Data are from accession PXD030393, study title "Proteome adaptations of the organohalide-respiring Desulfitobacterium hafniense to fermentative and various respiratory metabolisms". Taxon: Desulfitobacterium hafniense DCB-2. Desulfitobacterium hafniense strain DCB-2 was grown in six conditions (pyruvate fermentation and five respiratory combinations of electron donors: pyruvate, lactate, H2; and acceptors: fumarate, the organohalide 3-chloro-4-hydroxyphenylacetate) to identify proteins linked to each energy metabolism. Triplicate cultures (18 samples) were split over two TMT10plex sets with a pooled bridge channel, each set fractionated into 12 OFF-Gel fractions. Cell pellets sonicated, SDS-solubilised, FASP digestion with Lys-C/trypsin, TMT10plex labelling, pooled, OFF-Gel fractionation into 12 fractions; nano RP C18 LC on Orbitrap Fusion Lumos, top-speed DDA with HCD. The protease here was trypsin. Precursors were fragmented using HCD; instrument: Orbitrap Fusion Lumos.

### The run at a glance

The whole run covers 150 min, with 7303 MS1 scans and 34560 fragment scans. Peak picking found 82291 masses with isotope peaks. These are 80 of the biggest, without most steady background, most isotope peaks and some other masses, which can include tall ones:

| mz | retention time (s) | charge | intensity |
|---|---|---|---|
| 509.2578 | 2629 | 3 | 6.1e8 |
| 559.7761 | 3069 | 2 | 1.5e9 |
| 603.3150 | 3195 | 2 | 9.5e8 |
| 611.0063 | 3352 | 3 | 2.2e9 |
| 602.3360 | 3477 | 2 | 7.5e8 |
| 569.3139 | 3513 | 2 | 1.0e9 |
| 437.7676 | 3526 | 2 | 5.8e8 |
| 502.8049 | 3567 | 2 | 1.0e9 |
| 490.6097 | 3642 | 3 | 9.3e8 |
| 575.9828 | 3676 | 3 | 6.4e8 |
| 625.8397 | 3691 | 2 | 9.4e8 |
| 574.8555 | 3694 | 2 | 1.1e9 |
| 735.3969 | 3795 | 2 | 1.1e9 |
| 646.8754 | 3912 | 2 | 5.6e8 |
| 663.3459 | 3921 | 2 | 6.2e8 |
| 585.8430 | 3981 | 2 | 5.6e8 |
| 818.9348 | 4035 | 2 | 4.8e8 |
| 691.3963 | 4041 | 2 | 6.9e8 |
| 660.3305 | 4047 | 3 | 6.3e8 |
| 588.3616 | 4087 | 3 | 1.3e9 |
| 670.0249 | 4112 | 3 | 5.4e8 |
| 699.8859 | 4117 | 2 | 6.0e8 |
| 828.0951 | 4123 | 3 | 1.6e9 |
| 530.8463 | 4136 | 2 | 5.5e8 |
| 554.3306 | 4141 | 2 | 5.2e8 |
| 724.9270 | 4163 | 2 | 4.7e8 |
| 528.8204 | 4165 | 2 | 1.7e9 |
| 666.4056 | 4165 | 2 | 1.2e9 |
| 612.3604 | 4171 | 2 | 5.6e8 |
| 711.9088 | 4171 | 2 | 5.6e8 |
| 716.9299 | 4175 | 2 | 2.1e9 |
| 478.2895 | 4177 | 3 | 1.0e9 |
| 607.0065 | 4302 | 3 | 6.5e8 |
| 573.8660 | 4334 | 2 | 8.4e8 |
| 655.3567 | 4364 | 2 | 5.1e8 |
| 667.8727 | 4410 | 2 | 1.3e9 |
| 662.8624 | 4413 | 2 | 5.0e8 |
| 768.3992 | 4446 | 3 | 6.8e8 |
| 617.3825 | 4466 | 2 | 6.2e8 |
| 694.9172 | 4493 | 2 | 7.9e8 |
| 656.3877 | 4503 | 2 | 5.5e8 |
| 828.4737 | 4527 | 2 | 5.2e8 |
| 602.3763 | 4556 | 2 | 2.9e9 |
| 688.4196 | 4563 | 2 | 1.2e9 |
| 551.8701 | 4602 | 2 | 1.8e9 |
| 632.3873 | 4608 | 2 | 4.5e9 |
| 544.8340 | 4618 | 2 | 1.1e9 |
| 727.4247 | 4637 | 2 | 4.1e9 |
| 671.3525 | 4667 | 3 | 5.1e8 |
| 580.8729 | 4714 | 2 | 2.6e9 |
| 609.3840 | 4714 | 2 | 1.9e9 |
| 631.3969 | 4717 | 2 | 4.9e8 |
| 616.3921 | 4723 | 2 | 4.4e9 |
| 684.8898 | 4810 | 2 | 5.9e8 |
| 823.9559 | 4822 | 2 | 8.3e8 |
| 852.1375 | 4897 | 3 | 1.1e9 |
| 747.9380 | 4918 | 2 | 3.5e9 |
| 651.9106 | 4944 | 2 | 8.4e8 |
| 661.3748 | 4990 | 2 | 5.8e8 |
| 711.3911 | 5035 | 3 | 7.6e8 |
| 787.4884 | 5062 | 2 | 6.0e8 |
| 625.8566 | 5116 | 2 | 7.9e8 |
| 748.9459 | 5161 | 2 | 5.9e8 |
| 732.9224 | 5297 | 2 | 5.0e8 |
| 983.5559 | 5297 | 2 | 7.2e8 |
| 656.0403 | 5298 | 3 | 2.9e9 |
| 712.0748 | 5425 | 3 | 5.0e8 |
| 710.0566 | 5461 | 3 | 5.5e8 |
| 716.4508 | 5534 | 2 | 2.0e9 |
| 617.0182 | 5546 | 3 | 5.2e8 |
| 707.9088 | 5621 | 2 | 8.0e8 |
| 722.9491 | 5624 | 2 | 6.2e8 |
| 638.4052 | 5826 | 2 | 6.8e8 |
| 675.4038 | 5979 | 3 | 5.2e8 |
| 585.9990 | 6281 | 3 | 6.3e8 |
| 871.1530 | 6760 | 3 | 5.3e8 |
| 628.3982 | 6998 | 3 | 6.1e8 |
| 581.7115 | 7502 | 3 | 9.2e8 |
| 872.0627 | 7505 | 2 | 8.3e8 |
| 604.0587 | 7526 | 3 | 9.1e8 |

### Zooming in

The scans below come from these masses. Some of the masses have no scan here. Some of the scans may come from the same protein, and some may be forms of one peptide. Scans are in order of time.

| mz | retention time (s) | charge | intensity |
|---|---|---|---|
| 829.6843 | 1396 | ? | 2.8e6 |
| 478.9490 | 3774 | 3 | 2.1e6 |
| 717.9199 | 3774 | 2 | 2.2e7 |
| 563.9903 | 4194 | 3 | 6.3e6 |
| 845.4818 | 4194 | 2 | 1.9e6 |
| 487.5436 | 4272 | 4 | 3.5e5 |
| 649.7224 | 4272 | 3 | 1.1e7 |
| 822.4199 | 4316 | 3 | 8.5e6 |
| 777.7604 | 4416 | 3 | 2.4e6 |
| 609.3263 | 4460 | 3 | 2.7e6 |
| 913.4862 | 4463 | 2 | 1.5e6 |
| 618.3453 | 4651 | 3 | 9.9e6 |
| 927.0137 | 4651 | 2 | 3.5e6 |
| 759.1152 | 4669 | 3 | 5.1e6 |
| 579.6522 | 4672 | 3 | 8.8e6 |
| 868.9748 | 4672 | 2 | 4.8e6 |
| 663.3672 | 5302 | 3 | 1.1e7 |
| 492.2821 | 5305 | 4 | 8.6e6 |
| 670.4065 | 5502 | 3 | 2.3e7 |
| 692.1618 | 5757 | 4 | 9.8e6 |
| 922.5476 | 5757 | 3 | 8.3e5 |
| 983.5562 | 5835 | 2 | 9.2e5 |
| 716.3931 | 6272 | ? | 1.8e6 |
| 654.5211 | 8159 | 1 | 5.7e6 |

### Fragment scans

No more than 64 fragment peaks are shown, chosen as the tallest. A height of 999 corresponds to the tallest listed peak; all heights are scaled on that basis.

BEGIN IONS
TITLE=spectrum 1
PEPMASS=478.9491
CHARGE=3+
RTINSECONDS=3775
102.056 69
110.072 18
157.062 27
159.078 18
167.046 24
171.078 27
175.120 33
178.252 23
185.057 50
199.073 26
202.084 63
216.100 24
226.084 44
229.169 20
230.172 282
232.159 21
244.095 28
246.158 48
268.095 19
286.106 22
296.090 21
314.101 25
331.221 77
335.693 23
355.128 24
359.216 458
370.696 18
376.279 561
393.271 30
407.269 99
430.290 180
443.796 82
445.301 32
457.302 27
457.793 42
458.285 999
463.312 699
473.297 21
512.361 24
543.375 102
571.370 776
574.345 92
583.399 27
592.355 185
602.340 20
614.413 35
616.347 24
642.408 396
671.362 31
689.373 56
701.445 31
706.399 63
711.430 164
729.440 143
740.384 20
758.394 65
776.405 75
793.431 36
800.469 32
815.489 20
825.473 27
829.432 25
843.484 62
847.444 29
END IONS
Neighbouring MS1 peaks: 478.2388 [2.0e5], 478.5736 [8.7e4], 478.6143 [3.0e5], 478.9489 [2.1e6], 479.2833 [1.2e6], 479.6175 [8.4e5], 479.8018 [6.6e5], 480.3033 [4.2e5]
Candidate sequences: {"[TMT6plex]-EVIASNESK[TMT6plex]": 0.99}
Protein: Putative cell wall binding repeat 2-containing protein (Dhaf_4483, B8FWI6)
Interpreted peaks:
ion	m/z
immonium E	102.056
int AS	159.078
int SN	202.084
int NE-28	216.100
int NE-18	226.084
tag ion	230.172
y2^2+	232.159
int NE	244.095
a1	331.221
b1	359.216
y1	376.279
a2	430.290
y2-18	445.301
b2	458.285
y2	463.312
a3	543.375
b3	571.370
y3-18	574.345
y3	592.355
a4	614.413
b4	642.408
y4-17	689.373
a5	701.445
y4	706.399
b5-18	711.430
b5	729.440
y5-17	776.405
y5	793.431
a6	815.489
b6-18	825.473
b6	843.484
y6-17	847.444

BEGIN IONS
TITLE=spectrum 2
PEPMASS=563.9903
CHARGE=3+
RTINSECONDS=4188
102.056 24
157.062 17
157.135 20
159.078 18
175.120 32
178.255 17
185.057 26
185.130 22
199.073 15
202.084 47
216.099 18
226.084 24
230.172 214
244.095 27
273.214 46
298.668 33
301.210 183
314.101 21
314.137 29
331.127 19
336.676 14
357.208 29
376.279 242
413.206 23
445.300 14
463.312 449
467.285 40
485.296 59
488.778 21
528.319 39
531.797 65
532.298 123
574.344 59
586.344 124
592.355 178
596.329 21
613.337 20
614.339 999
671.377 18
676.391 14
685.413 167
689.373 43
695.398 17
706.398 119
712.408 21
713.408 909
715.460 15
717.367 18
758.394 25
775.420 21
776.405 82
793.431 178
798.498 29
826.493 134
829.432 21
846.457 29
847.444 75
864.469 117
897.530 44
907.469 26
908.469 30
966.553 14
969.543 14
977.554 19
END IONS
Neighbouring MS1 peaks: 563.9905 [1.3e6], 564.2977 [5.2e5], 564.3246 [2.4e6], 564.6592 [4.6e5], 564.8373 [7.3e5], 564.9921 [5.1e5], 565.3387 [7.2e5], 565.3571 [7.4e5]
Against scan 1, the neutral mass is about 255.12 Da heavier. Recurring here: that scan's y1, y2, y3, y4 and y5. Shifted by that mass: that scan's b1 to 614.339 (b4 here), b2 to 713.408 (b5 here), b3 to 826.493 (b6 here), b4 to 897.530 (b7 here).
Candidate sequences: {"[TMT6plex]-APSEVIASNESK[TMT6plex]": 0.99}
Protein: Putative cell wall binding repeat 2-containing protein (Dhaf_4483, B8FWI6)
Interpreted peaks:
ion	m/z
immonium E	102.056
int IA-28	157.135
int AS	159.078
int IA	185.130
int SN	202.084
int NE-28	216.099
int NE-18	226.084
tag ion	230.172
int NE	244.095
a1	273.214
b1	301.210
int PSE	314.137
int SNE	331.127
y1	376.279
int PSEV	413.206
y2-18	445.300
y2	463.312
b3-18	467.285
b3	485.296
y3-18	574.344
a4	586.344
y3	592.355
b4-18	596.329
b4	614.339
a5	685.413
y4-17	689.373
b5-18	695.398
y4	706.398
b5	713.408
y5-18	775.420
y5-17	776.405
y5	793.431
a6	798.498
b6	826.493
y6-18	846.457
y6-17	847.444
y6	864.469
b7	897.530
b8-18	966.553
y7	977.554

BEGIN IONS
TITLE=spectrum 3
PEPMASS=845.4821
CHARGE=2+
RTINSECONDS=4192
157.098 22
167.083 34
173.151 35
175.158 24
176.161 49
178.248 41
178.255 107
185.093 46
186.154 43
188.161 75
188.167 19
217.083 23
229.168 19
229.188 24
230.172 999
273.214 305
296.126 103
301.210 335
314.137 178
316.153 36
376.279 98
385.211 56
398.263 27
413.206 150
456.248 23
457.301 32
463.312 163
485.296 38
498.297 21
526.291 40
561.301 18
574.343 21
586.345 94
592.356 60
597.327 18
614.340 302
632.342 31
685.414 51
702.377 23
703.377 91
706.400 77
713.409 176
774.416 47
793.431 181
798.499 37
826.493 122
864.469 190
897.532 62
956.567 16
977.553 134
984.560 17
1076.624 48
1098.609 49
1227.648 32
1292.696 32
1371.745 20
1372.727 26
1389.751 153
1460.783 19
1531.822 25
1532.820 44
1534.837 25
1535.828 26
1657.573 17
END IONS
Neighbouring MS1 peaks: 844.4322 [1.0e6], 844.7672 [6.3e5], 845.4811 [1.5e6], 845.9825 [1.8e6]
The same neutral mass as scan 2, at another charge and at about the same time. Recurring here: that scan's b7, y1, y2, y3, y4, y5, y6 and y7.
Candidate sequences: {"[TMT6plex]-APSEVIASNESK[TMT6plex]": 0.99}
Protein: Putative cell wall binding repeat 2-containing protein (Dhaf_4483, B8FWI6)
Interpreted peaks:
ion	m/z
int PS-28	157.098
int PS-18	167.083
int PS	185.093
int SE	217.083
tag ion	230.172
a1	273.214
int PSE-18	296.126
b1	301.210
int PSE	314.137
int SEV	316.153
y1	376.279
b2	398.263
int PSEV	413.206
a3	457.301
y2	463.312
b3	485.296
int PSEVI	526.291
y3-18	574.343
a4	586.345
y3	592.356
int PSEVIA	597.327
b4	614.340
a5	685.414
y4	706.400
b5	713.409
y5	793.431
a6	798.499
b6	826.493
y6	864.469
b7	897.532
a8	956.567
y7	977.553
b8	984.560
y8	1076.624
b9	1098.609
b10	1227.648
y10	1292.696
y11-18	1371.745
y11-17	1372.727
y11	1389.751

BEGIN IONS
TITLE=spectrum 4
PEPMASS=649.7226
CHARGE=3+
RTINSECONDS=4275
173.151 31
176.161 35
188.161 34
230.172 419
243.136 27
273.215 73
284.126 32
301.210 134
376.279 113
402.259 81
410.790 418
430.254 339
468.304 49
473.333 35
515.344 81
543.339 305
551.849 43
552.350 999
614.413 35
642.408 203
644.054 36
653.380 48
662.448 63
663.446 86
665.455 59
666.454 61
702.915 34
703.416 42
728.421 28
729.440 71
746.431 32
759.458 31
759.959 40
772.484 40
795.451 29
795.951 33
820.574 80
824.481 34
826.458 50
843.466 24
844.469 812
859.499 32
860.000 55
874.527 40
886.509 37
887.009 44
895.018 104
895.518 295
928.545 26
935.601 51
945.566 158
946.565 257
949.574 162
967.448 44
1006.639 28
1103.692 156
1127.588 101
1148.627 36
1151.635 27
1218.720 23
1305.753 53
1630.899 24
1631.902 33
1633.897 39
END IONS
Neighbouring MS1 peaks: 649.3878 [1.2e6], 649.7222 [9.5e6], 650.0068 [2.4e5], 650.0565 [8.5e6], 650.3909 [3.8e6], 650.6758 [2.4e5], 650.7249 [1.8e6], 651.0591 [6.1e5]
Candidate sequences: {"[TMT6plex]-AELVSDPADSK[TMT6plex]K[TMT6plex]": 0.99}
Protein: Putative cell wall binding repeat 2-containing protein (Dhaf_4483, B8FWI6)
Interpreted peaks:
ion	m/z
tag ion	230.172
int EL	243.136
a1	273.215
int DPA	284.126
b1	301.210
y1	376.279
a2	402.259
y3^2+	410.790
b2	430.254
y4^2+	468.304
a3	515.344
b3	543.339
y6^2+	552.350
a4	614.413
b4	642.408
precursor-17^3+	644.054
y8^2+	653.380
y9^2+	702.915
y9^2+ isotope	703.416
int PADSK[TMT6plex]	728.421
b5	729.440
y10^2+	759.458
y10^2+ isotope	759.959
y3	820.574
b6-18	826.458
b6	844.469
y4	935.601
y5	1006.639
y6	1103.692
b9	1127.588
y7	1218.720
y8	1305.753

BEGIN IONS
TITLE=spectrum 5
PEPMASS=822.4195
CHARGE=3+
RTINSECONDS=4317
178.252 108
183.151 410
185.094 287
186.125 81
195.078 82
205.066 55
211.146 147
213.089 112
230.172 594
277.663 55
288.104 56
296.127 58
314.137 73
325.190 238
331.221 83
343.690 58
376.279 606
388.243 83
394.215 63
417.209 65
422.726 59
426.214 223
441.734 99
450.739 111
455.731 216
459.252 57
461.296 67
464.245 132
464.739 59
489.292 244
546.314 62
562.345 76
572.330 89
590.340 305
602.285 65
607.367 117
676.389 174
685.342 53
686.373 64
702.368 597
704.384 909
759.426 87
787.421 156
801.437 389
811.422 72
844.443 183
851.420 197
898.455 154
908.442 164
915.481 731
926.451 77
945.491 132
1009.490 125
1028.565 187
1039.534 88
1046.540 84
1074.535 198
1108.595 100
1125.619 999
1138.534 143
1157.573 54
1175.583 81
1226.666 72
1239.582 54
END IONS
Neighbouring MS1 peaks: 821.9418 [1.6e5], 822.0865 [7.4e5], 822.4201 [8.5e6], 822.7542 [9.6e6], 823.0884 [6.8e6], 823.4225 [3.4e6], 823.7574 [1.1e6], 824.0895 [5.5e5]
Candidate sequences: {"[TMT6plex]-TGTTNM[Oxidation]GTETTPINVNN[Ammonia-loss]DK[TMT6plex]": 0.35, "[TMT6plex]-TGTTNM[Oxidation]GTETTPINVN[Ammonia-loss]NDK[TMT6plex]": 0.35, "anything else": 0.30}
Protein: Putative cell wall binding repeat 2-containing protein (Dhaf_4483, B8FWI6), if the peptide is right
Interpreted peaks under the best match:
ion	m/z
int PI-28	183.151
int M[Oxidation]G	205.066
int PI	211.146
tag ion	230.172
int PIN	325.190
b1	331.221
y1	376.279
b2	388.243
a3	461.296
b3	489.292
a4	562.345
b4-18	572.330
b4	590.340
a5	676.389
y4-17	685.342
b5-18	686.373
y4	702.368
b5	704.384
b6-64	787.421
y5	801.437
b7-64	844.443
b6	851.420
y6-17	898.455
b7	908.442
y6	915.481
b8-64	945.491
b8	1009.490
y7	1028.565
b9-64	1074.535
y8-17	1108.595
y8	1125.619
b9	1138.534
b10-64	1175.583
y9	1226.666
b10	1239.582

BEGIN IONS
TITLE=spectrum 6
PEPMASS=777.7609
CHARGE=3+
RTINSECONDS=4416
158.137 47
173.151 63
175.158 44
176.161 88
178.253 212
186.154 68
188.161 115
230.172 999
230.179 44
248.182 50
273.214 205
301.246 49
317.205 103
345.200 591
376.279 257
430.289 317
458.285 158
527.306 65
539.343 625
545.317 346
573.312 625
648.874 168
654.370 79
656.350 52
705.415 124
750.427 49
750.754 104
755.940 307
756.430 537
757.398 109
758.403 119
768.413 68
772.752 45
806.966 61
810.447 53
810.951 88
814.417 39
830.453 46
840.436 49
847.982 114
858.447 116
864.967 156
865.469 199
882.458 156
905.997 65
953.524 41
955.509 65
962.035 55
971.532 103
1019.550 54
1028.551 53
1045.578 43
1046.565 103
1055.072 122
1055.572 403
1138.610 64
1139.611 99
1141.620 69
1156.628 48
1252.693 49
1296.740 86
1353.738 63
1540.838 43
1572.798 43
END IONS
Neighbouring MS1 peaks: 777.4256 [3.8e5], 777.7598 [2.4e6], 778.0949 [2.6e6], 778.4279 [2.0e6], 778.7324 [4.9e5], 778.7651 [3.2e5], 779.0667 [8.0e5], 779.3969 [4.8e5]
Candidate sequences: {"[TMT6plex]-DIDM[Oxidation]TTLGK[TMT6plex]NNDYK[TMT6plex]": 0.99}
Protein: Putative cell wall binding repeat 2-containing protein (Dhaf_4483, B8FWI6)
Interpreted peaks:
ion	m/z
tag ion	230.172
a1	317.205
b1	345.200
y1	376.279
a2	430.289
b2	458.285
y2	539.343
a3	545.317
b3	573.312
y7^2+	648.874
y3	654.370
b4-64	656.350
y8^2+	705.415
y9^2+	755.940
precursor-64^3+	756.430
b5-64	757.398
y4	768.413
b11-18^2+	830.453
b6-64	858.447
y5	882.458
b7-64	971.532
b8-64	1028.551
y7	1296.740

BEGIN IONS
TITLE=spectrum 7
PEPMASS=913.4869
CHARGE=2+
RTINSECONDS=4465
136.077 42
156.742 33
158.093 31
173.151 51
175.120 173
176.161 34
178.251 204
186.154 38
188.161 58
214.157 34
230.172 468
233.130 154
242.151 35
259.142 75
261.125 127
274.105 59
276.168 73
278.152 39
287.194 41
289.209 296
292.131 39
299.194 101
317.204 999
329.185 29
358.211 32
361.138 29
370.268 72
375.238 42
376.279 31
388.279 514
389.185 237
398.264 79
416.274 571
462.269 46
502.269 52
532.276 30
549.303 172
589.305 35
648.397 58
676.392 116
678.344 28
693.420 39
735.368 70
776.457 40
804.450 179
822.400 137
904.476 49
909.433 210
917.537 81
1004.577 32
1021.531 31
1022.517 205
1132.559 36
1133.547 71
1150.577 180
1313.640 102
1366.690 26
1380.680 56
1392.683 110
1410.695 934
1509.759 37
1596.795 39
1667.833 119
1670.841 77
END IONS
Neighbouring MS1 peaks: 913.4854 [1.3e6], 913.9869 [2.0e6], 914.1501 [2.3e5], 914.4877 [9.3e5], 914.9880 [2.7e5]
Candidate sequences: {"[TMT6plex]-SVPYQLSSGQ[Deamidated]SSVTR": 0.99}
Protein: Putative cell wall binding repeat 2-containing protein (Dhaf_4483, B8FWI6)
Interpreted peaks:
ion	m/z
immonium Y	136.077
y1-17	158.093
y1	175.120
int QL-28	214.157
tag ion	230.172
int PY-28	233.130
int QL	242.151
y2-17	259.142
int PY	261.125
int SGQ[Deamidated]	274.105
y2	276.168
a1	289.209
int YQ	292.131
b1	317.204
int QLS	329.185
y3-17	358.211
int SSGQ[Deamidated]	361.138
y3	375.238
a2	388.279
int PYQ	389.185
b2-18	398.264
b2	416.274
y4	462.269
int PYQL	502.269
y5-17	532.276
y5	549.303
int PYQLS	589.305
a4	648.397
b4	676.392
y6	678.344
y7	735.368
a5	776.457
b5	804.450
y8	822.400
precursor-18^2+	904.476
y9	909.433
b6	917.537
b7	1004.577
y10	1022.517
y11-18	1132.559
y11-17	1133.547
y11	1150.577
y12	1313.640
y13-18	1392.683
y13	1410.695
y14	1509.759

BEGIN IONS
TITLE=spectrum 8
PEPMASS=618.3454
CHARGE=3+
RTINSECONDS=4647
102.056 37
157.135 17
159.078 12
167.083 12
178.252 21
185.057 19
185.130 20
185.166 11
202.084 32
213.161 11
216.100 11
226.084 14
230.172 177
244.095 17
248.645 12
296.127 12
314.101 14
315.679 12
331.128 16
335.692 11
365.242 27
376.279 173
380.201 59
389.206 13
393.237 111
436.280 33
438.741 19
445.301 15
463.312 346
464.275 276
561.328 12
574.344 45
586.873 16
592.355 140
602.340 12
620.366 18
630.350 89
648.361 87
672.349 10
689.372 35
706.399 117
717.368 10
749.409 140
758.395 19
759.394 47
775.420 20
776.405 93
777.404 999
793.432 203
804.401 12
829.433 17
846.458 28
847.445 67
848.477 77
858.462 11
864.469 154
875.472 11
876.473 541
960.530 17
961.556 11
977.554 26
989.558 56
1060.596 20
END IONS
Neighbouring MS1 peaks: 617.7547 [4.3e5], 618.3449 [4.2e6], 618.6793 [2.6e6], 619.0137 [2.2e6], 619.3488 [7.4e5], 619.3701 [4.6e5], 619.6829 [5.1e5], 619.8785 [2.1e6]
Compared with scan 3, this peptide measures about 163.06 Da heavier. Recurring here: scan 3's y1, y2, y3, y4, y5, y6 and y7. Moved by the same mass: scan 3's b1 to 464.275 (b2 here), b2 to 561.328 (b3 here), b3 to 648.361 (b4 here), b4 to 777.404 (b5 here), b5 to 876.473 (b6 here).
Candidate sequences: {"[TMT6plex]-YAPSEVIASNESK[TMT6plex]": 0.99}
Protein: Putative cell wall binding repeat 2-containing protein (Dhaf_4483, B8FWI6)
Interpreted peaks:
ion	m/z
immonium E	102.056
int IA-28	157.135
int AS	159.078
int IA	185.130
int VI-28	185.166
int SN	202.084
int VI	213.161
int NE-28	216.100
int NE-18	226.084
tag ion	230.172
int NE	244.095
int SNE	331.128
a1	365.242
y1	376.279
b1	393.237
a2	436.280
y2-18	445.301
y2	463.312
b2	464.275
b3	561.328
y3-18	574.344
y3	592.355
a4	620.366
b4-18	630.350
b4	648.361
y4-17	689.372
y4	706.399
a5	749.409
b5-18	759.394
y5-18	775.420
y5-17	776.405
b5	777.404
y5	793.432
y6-18	846.458
y6-17	847.445
a6	848.477
b6-18	858.462
y6	864.469
b6	876.473
y7-17	960.530
y7	977.554
b7	989.558
b8	1060.596

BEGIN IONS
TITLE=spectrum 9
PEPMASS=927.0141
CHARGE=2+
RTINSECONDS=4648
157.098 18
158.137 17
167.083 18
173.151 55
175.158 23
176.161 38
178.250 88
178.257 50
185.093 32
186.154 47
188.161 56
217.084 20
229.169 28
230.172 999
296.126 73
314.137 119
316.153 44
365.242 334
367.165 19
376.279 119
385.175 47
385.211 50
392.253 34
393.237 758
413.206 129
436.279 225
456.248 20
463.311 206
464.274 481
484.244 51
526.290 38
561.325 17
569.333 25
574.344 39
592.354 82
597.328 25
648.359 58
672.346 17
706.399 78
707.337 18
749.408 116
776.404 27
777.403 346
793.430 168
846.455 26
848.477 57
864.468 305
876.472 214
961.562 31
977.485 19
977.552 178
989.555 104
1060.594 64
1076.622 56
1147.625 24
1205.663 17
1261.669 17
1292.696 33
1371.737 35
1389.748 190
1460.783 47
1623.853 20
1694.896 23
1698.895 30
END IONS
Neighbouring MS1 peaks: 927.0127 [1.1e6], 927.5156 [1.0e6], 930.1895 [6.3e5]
Same neutral mass as scan 8, in a different charge state and at about the same time. Recurring here: scan 8's b8, y1, y2, y3, y4, y5, y6 and y7.
Candidate sequences: {"[TMT6plex]-YAPSEVIASNESK[TMT6plex]": 0.99}
Protein: Putative cell wall binding repeat 2-containing protein (Dhaf_4483, B8FWI6)
Interpreted peaks:
ion	m/z
int PS-28	157.098
int PS-18	167.083
int PS	185.093
int SE	217.084
tag ion	230.172
int PSE-18	296.126
int PSE	314.137
int SEV	316.153
a1	365.242
y1	376.279
int APSE	385.175
b1	393.237
int PSEV	413.206
a2	436.279
y2	463.311
b2	464.274
int PSEVI	526.290
b3	561.325
y3-18	574.344
y3	592.354
int PSEVIA	597.328
b4	648.359
y4	706.399
a5	749.408
y5-17	776.404
b5	777.403
y5	793.430
y6-18	846.455
a6	848.477
y6	864.468
b6	876.472
a7	961.562
y7	977.552
b7	989.555
b8	1060.594
y8	1076.622
b9	1147.625
y9	1205.663
b10	1261.669
y10	1292.696
y11-18	1371.737
y11	1389.748
y12	1460.783

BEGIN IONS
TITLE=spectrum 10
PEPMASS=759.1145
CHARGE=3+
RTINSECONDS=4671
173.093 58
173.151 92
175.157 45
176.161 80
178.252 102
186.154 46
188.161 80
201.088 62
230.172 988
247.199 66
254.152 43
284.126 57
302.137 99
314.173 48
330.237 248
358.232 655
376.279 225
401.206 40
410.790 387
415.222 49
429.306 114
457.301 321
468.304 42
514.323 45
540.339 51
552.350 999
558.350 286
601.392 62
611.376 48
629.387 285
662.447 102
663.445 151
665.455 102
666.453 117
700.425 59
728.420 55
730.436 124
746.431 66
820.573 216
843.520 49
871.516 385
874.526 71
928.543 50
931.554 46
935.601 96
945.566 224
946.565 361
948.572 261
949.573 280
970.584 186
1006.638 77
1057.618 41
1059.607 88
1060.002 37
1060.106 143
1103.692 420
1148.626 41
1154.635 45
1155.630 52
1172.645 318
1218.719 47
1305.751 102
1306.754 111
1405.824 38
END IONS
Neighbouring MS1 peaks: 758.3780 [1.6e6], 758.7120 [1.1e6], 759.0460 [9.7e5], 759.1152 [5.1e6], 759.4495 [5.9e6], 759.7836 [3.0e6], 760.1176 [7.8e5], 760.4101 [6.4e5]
Relative to scan 4, the neutral mass is about 328.18 Da heavier. Recurring here: scan 4's y3^2+, y4, y4^2+, y5, y6, y6^2+, y7 and y8. Moved by the same mass: that scan's b1 to 629.387 (b4 here), b3 to 871.516 (b6 here), b4 to 970.584 (b7 here), b5 to 1057.618 (b8 here), b6 to 1172.645 (b9 here).
Candidate sequences: {"[TMT6plex]-QVTAELVSDPADSK[TMT6plex]K[TMT6plex]": 0.99}
Protein: Putative cell wall binding repeat 2-containing protein (Dhaf_4483, B8FWI6)
Interpreted peaks:
ion	m/z
int TA	173.093
int AE	201.088
tag ion	230.172
int DPA	284.126
int TAE	302.137
int AEL	314.173
a1	330.237
b1	358.232
y1	376.279
int VTAE	401.206
y3^2+	410.790
int TAEL	415.222
a2	429.306
b2	457.301
y4^2+	468.304
b3-18	540.339
y6^2+	552.350
b3	558.350
a4	601.392
b4-18	611.376
b4	629.387
int PADSK[TMT6plex]	728.420
y3	820.573
a6	843.520
b6	871.516
y4	935.601
b7	970.584
y5	1006.638
b8	1057.618
y6	1103.692
b9-18	1154.635
b9-17	1155.630
b9	1172.645
y7	1218.719
y8	1305.751
y8 isotope	1306.754

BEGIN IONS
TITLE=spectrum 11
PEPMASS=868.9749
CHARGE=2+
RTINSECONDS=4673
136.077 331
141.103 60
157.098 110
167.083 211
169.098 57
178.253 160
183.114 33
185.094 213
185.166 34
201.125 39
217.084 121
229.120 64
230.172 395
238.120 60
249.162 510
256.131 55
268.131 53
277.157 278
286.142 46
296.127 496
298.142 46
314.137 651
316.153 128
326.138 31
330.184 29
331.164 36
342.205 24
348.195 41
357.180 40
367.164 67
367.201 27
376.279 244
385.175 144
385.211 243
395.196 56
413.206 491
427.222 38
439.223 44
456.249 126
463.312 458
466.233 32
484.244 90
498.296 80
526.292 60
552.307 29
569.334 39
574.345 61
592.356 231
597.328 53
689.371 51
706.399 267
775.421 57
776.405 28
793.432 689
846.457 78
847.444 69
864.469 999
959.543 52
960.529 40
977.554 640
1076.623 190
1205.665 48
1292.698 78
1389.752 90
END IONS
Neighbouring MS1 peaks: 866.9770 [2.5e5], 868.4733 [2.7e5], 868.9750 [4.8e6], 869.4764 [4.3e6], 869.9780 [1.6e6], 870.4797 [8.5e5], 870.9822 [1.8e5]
Relative to scan 3, the neutral mass is about 46.99 Da heavier. The peaks in common include that scan's y3, y4, y5, y6, y7, y8, y10 and y11. Shifted by that mass: that scan's b1 to 348.195 (b3 here).
Candidate sequences: {"LYAPSEVIASNESK[TMT6plex]": 0.99}
Protein: Putative cell wall binding repeat 2-containing protein (Dhaf_4483, B8FWI6)
Interpreted peaks:
ion	m/z
immonium Y	136.077
int AP-28	141.103
int PS-28	157.098
int PS-18	167.083
int AP	169.098
int PS	185.094
int EV-28	201.125
int SE	217.084
int EV	229.120
tag ion	230.172
int APS-18	238.120
a2	249.162
int APS	256.131
b2	277.157
int PSE-18	296.127
int SEV-18	298.142
int PSE	314.137
int SEV	316.153
b3-18	330.184
int EVI	342.205
b3	348.195
y1	376.279
int APSE	385.175
int PSEV	413.206
y2	463.312
int PSEVI	526.292
y3-18	574.345
y3	592.356
int PSEVIA	597.328
y4-17	689.371
y4	706.399
y5-18	775.421
y5-17	776.405
y5	793.432
y6-18	846.457
y6-17	847.444
y6	864.469
y7-18	959.543
y7-17	960.529
y7	977.554
y8	1076.623
y9	1205.665
y10	1292.698
y11	1389.752

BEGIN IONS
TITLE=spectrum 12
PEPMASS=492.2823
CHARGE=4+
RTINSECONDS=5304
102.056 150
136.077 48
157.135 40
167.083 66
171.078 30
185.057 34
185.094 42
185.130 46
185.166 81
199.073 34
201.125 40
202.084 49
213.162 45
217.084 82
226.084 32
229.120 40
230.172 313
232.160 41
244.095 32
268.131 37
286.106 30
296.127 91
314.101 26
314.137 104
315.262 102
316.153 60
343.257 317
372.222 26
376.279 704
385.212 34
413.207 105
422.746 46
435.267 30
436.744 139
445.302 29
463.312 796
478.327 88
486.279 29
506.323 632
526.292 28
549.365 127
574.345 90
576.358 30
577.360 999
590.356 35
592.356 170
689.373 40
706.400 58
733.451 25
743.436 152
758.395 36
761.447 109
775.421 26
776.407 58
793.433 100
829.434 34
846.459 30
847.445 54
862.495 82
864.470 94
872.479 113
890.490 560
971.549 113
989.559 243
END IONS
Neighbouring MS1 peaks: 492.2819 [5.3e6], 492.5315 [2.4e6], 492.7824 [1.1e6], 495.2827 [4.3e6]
Compared with scan 11, this peptide measures about 229.16 Da heavier. Shared peaks include scan 11's y1, y2, y3, y4, y5 and y6. Moved by the same mass: that scan's b2 to 506.323, b3 to 577.360.
Candidate sequences: {"[TMT6plex]-LYAPSEVIASNESK[TMT6plex]": 0.99}
Protein: Putative cell wall binding repeat 2-containing protein (Dhaf_4483, B8FWI6)
Interpreted peaks:
ion	m/z
immonium E	102.056
immonium Y	136.077
int IA-28	157.135
int PS-18	167.083
int PS	185.094
int IA	185.130
int VI-28	185.166
int SE-18	199.073
int EV-28	201.125
int SN	202.084
int VI	213.162
int SE	217.084
int NE-18	226.084
int EV	229.120
tag ion	230.172
y2^2+	232.160
int NE	244.095
int PSE-18	296.127
int PSE	314.137
a1	315.262
int SEV	316.153
b1	343.257
y1	376.279
int PSEV	413.207
y2-18	445.302
y2	463.312
a2	478.327
b2	506.323
int PSEVI	526.292
a3	549.365
y3-18	574.345
b3	577.360
y3	592.356
y4-17	689.373
y4	706.400
a5	733.451
b5-18	743.436
b5	761.447
y5-18	775.421
y5-17	776.407
y5	793.433
y6-18	846.459
y6-17	847.445
a6	862.495
y6	864.470
b6-18	872.479
b6	890.490
b7-18	971.549
b7	989.559

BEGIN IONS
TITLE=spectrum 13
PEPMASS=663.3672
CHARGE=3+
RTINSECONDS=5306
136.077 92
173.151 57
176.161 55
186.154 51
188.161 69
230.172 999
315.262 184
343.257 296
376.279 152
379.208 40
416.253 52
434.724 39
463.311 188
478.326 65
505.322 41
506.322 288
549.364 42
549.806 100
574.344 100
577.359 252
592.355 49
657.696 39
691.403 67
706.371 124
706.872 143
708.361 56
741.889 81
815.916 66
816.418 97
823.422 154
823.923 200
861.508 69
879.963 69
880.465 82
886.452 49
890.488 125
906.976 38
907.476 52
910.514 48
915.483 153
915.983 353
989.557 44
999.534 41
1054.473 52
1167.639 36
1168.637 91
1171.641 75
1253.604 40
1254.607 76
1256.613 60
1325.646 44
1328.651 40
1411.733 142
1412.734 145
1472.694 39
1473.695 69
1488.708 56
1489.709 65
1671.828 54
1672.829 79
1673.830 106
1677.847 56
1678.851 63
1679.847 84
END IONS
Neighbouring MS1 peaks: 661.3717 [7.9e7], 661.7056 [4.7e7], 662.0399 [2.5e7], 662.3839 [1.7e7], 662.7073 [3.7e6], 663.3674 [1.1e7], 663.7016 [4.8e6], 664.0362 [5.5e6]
Compared with scan 12, this peptide measures about 21.98 Da heavier. The peaks in common include that scan's b1, b2, b3, b6, b7, y1 and y2. Moved by the same mass: that scan's y6 to 886.452.
Candidate sequences: {"[TMT6plex]-LYAPSEVIASNESK[TMT6plex] with a sodium ion in place of a proton (+21.982 Da) (unlocalised)": 0.90}
Protein: Putative cell wall binding repeat 2-containing protein (Dhaf_4483, B8FWI6)
Interpreted peaks:
ion	m/z
immonium Y	136.077
tag ion	230.172
a1	315.262
b1	343.257
y1	376.279
y6-18^2+	434.724
y2	463.311
a2	478.326
b2	506.322
a3	549.364
y8^2+	549.806
b3	577.359
precursor-17^3+	657.696
y11^2+	706.371
y11^2+ isotope	706.872
y12^2+	741.889
y13^2+	823.422
y13^2+ isotope	823.923
y6	886.452
b6	890.488
b7	989.557
y7	999.534
y11	1411.733
y11 isotope	1412.734

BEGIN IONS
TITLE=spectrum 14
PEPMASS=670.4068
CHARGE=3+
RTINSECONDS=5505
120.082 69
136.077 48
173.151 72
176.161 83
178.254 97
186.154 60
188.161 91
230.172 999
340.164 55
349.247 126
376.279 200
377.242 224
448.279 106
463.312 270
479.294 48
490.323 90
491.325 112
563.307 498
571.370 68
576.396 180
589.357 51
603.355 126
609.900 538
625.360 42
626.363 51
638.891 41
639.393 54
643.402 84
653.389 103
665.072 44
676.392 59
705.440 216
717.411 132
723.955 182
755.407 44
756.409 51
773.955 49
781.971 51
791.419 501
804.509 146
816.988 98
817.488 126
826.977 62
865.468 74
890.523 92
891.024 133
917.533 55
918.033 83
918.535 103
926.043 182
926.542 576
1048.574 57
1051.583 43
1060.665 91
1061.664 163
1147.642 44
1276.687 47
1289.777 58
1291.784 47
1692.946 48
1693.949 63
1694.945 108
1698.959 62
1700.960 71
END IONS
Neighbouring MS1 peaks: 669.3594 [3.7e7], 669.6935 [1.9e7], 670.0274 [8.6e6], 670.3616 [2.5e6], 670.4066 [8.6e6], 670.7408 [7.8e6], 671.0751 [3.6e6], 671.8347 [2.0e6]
Candidate sequences: {"[TMT6plex]-FADLDGK[TMT6plex]VEISK[TMT6plex]": 0.99}
Protein: Putative cell wall binding repeat 2-containing protein (Dhaf_4483, B8FWI6)
Interpreted peaks:
ion	m/z
immonium F	120.082
tag ion	230.172
a1	349.247
y1	376.279
b1	377.242
b2	448.279
y2	463.312
b3	563.307
y3	576.396
b7^2+	603.355
y7^2+	609.900
int LDGK[TMT6plex]	643.402
b4	676.392
y4	705.440
b9^2+	717.411
y9^2+	723.955
b10^2+	773.955
b5	791.419
y5	804.509
y11^2+	816.988
y11^2+ isotope	817.488

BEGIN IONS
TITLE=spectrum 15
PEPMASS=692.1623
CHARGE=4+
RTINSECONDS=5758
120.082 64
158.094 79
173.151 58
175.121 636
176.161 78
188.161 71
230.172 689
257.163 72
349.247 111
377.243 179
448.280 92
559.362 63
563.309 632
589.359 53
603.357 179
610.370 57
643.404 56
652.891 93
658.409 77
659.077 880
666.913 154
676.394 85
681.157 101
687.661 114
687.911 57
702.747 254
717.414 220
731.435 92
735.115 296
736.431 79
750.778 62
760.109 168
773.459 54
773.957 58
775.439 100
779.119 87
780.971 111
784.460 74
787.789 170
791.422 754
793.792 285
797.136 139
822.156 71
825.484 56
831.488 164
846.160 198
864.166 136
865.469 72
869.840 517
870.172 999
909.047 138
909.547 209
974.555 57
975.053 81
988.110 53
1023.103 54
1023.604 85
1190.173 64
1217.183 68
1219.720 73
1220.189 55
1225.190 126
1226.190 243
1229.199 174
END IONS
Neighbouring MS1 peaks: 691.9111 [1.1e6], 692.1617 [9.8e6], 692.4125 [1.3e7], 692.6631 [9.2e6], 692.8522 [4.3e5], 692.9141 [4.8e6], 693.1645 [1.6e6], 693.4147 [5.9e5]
Relative to scan 14, this peptide measures about 756.42 Da heavier. Recurring here: that scan's b1, b2, b3, b4, b5, b7^2+, b9^2+ and b10^2+. Shifted by that mass, divided by the ion's charge: that scan's y7^2+ to 988.110 (y14^2+ here).
Candidate sequences: {"[TMT6plex]-FADLDGK[TMT6plex]VEISK[TMT6plex]DTATLVR": 0.99}
Protein: Putative cell wall binding repeat 2-containing protein (Dhaf_4483, B8FWI6)
Interpreted peaks:
ion	m/z
immonium F	120.082
y1-17	158.094
y1	175.121
tag ion	230.172
y2-17	257.163
a1	349.247
b1	377.243
b2	448.280
y5	559.362
b3	563.309
b7^2+	603.357
y9^2+	610.370
int LDGK[TMT6plex]	643.404
b8^2+	652.891
y14^3+	659.077
y10^2+	666.913
b4	676.394
precursor-18^4+	687.661
precursor-17^4+	687.911
b13^3+	702.747
b9^2+	717.414
y11^2+	731.435
y16^3+	735.115
b14^3+	736.431
b15^3+	760.109
y17^3+	773.459
b10^2+	773.957
y7	775.439
y12^2+	780.971
b5	791.422
b16^3+	793.792
y18^3+	797.136
b17^3+	831.488
y14^2+	988.110

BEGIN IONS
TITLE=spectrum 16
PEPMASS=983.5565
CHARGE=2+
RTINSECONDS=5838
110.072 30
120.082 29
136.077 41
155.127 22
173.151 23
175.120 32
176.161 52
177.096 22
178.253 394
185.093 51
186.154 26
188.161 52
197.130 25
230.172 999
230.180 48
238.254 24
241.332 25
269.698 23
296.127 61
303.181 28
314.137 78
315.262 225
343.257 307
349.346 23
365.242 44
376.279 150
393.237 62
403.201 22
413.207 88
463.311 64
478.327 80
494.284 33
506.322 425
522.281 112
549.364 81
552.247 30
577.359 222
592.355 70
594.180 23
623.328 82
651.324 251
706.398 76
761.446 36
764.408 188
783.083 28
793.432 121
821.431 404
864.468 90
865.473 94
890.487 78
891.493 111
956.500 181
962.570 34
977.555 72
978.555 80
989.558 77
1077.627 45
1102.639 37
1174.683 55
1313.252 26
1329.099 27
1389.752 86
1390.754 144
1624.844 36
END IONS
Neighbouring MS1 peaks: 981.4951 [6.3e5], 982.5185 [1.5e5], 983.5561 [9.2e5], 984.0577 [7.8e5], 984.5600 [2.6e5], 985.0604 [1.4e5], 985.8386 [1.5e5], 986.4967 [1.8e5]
The same neutral mass as scan 12, in a different charge state, but 9 min later. Recurring here: scan 12's b6, b7, y1, y2, y3, y4, y5 and y6.
Candidate sequences: {"[TMT6plex]-LYAPSEVIASNESK[TMT6plex]": 0.99}
Protein: Putative cell wall binding repeat 2-containing protein (Dhaf_4483, B8FWI6)
Interpreted peaks:
ion	m/z
immonium Y	136.077
tag ion	230.172
int PSE-18	296.127
int PSE	314.137
a1	315.262
b1	343.257
y1	376.279
int PSEV	413.207
y2	463.311
a2	478.327
b2	506.322
a3	549.364
b3	577.359
y3	592.355
y4	706.398
b5	761.446
y5	793.432
y6	864.468
y6 isotope	865.473
b6	890.487
y7	977.555
y7 isotope	978.555
b7	989.558
b8	1102.639
y11	1389.752
y11 isotope	1390.754

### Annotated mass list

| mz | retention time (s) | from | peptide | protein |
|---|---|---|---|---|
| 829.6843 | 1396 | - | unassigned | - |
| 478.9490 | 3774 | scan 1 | [TMT6plex]-EVIASNESK[TMT6plex] | Putative cell wall binding repeat 2-containing protein (B8FWI6) |
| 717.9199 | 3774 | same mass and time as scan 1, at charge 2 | [TMT6plex]-EVIASNESK[TMT6plex] | Putative cell wall binding repeat 2-containing protein (B8FWI6) |
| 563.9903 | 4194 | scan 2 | [TMT6plex]-APSEVIASNESK[TMT6plex] | Putative cell wall binding repeat 2-containing protein (B8FWI6) |
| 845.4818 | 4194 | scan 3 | [TMT6plex]-APSEVIASNESK[TMT6plex] | Putative cell wall binding repeat 2-containing protein (B8FWI6) |
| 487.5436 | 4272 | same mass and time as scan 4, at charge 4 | [TMT6plex]-AELVSDPADSK[TMT6plex]K[TMT6plex] | Putative cell wall binding repeat 2-containing protein (B8FWI6) |
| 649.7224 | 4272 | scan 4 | [TMT6plex]-AELVSDPADSK[TMT6plex]K[TMT6plex] | Putative cell wall binding repeat 2-containing protein (B8FWI6) |
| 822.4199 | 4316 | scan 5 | [TMT6plex]-TGTTNM[Oxidation]GTETTPINVNN[Ammonia-loss]DK[TMT6plex] (only a guess) | Putative cell wall binding repeat 2-containing protein (B8FWI6), if the peptide is right |
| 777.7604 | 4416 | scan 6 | [TMT6plex]-DIDM[Oxidation]TTLGK[TMT6plex]NNDYK[TMT6plex] | Putative cell wall binding repeat 2-containing protein (B8FWI6) |
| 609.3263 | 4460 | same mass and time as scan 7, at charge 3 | [TMT6plex]-SVPYQLSSGQ[Deamidated]SSVTR | Putative cell wall binding repeat 2-containing protein (B8FWI6) |
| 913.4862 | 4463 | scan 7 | [TMT6plex]-SVPYQLSSGQ[Deamidated]SSVTR | Putative cell wall binding repeat 2-containing protein (B8FWI6) |
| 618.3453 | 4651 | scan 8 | [TMT6plex]-YAPSEVIASNESK[TMT6plex] | Putative cell wall binding repeat 2-containing protein (B8FWI6) |
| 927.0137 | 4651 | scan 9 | [TMT6plex]-YAPSEVIASNESK[TMT6plex] | Putative cell wall binding repeat 2-containing protein (B8FWI6) |
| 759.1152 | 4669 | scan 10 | [TMT6plex]-QVTAELVSDPADSK[TMT6plex]K[TMT6plex] | Putative cell wall binding repeat 2-containing protein (B8FWI6) |
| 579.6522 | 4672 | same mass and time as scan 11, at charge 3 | LYAPSEVIASNESK[TMT6plex] | Putative cell wall binding repeat 2-containing protein (B8FWI6) |
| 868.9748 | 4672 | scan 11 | LYAPSEVIASNESK[TMT6plex] | Putative cell wall binding repeat 2-containing protein (B8FWI6) |
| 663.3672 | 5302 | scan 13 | [TMT6plex]-LYAPSEVIASNESK[TMT6plex] with a sodium ion in place of a proton (+21.982 Da) (unlocalised) | Putative cell wall binding repeat 2-containing protein (B8FWI6) |
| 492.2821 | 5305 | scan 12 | [TMT6plex]-LYAPSEVIASNESK[TMT6plex] | Putative cell wall binding repeat 2-containing protein (B8FWI6) |
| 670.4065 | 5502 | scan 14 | [TMT6plex]-FADLDGK[TMT6plex]VEISK[TMT6plex] | Putative cell wall binding repeat 2-containing protein (B8FWI6) |
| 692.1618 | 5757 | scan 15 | [TMT6plex]-FADLDGK[TMT6plex]VEISK[TMT6plex]DTATLVR | Putative cell wall binding repeat 2-containing protein (B8FWI6) |
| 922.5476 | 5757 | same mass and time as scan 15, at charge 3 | [TMT6plex]-FADLDGK[TMT6plex]VEISK[TMT6plex]DTATLVR | Putative cell wall binding repeat 2-containing protein (B8FWI6) |
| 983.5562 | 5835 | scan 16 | [TMT6plex]-LYAPSEVIASNESK[TMT6plex] | Putative cell wall binding repeat 2-containing protein (B8FWI6) |
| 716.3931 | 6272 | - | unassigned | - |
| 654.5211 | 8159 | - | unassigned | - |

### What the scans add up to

- Scans 1, 2, 3, 4, 6, 7, 8, 9, 10, 11, 12, 13, 14, 15 and 16: 10 peptides of Putative cell wall binding repeat 2-containing protein (Dhaf_4483, B8FWI6). These scans cover residues 570-584, 631-644, 661-679, 689-703 and 780-793 of its 1135 residues. Scan 5 may belong here too.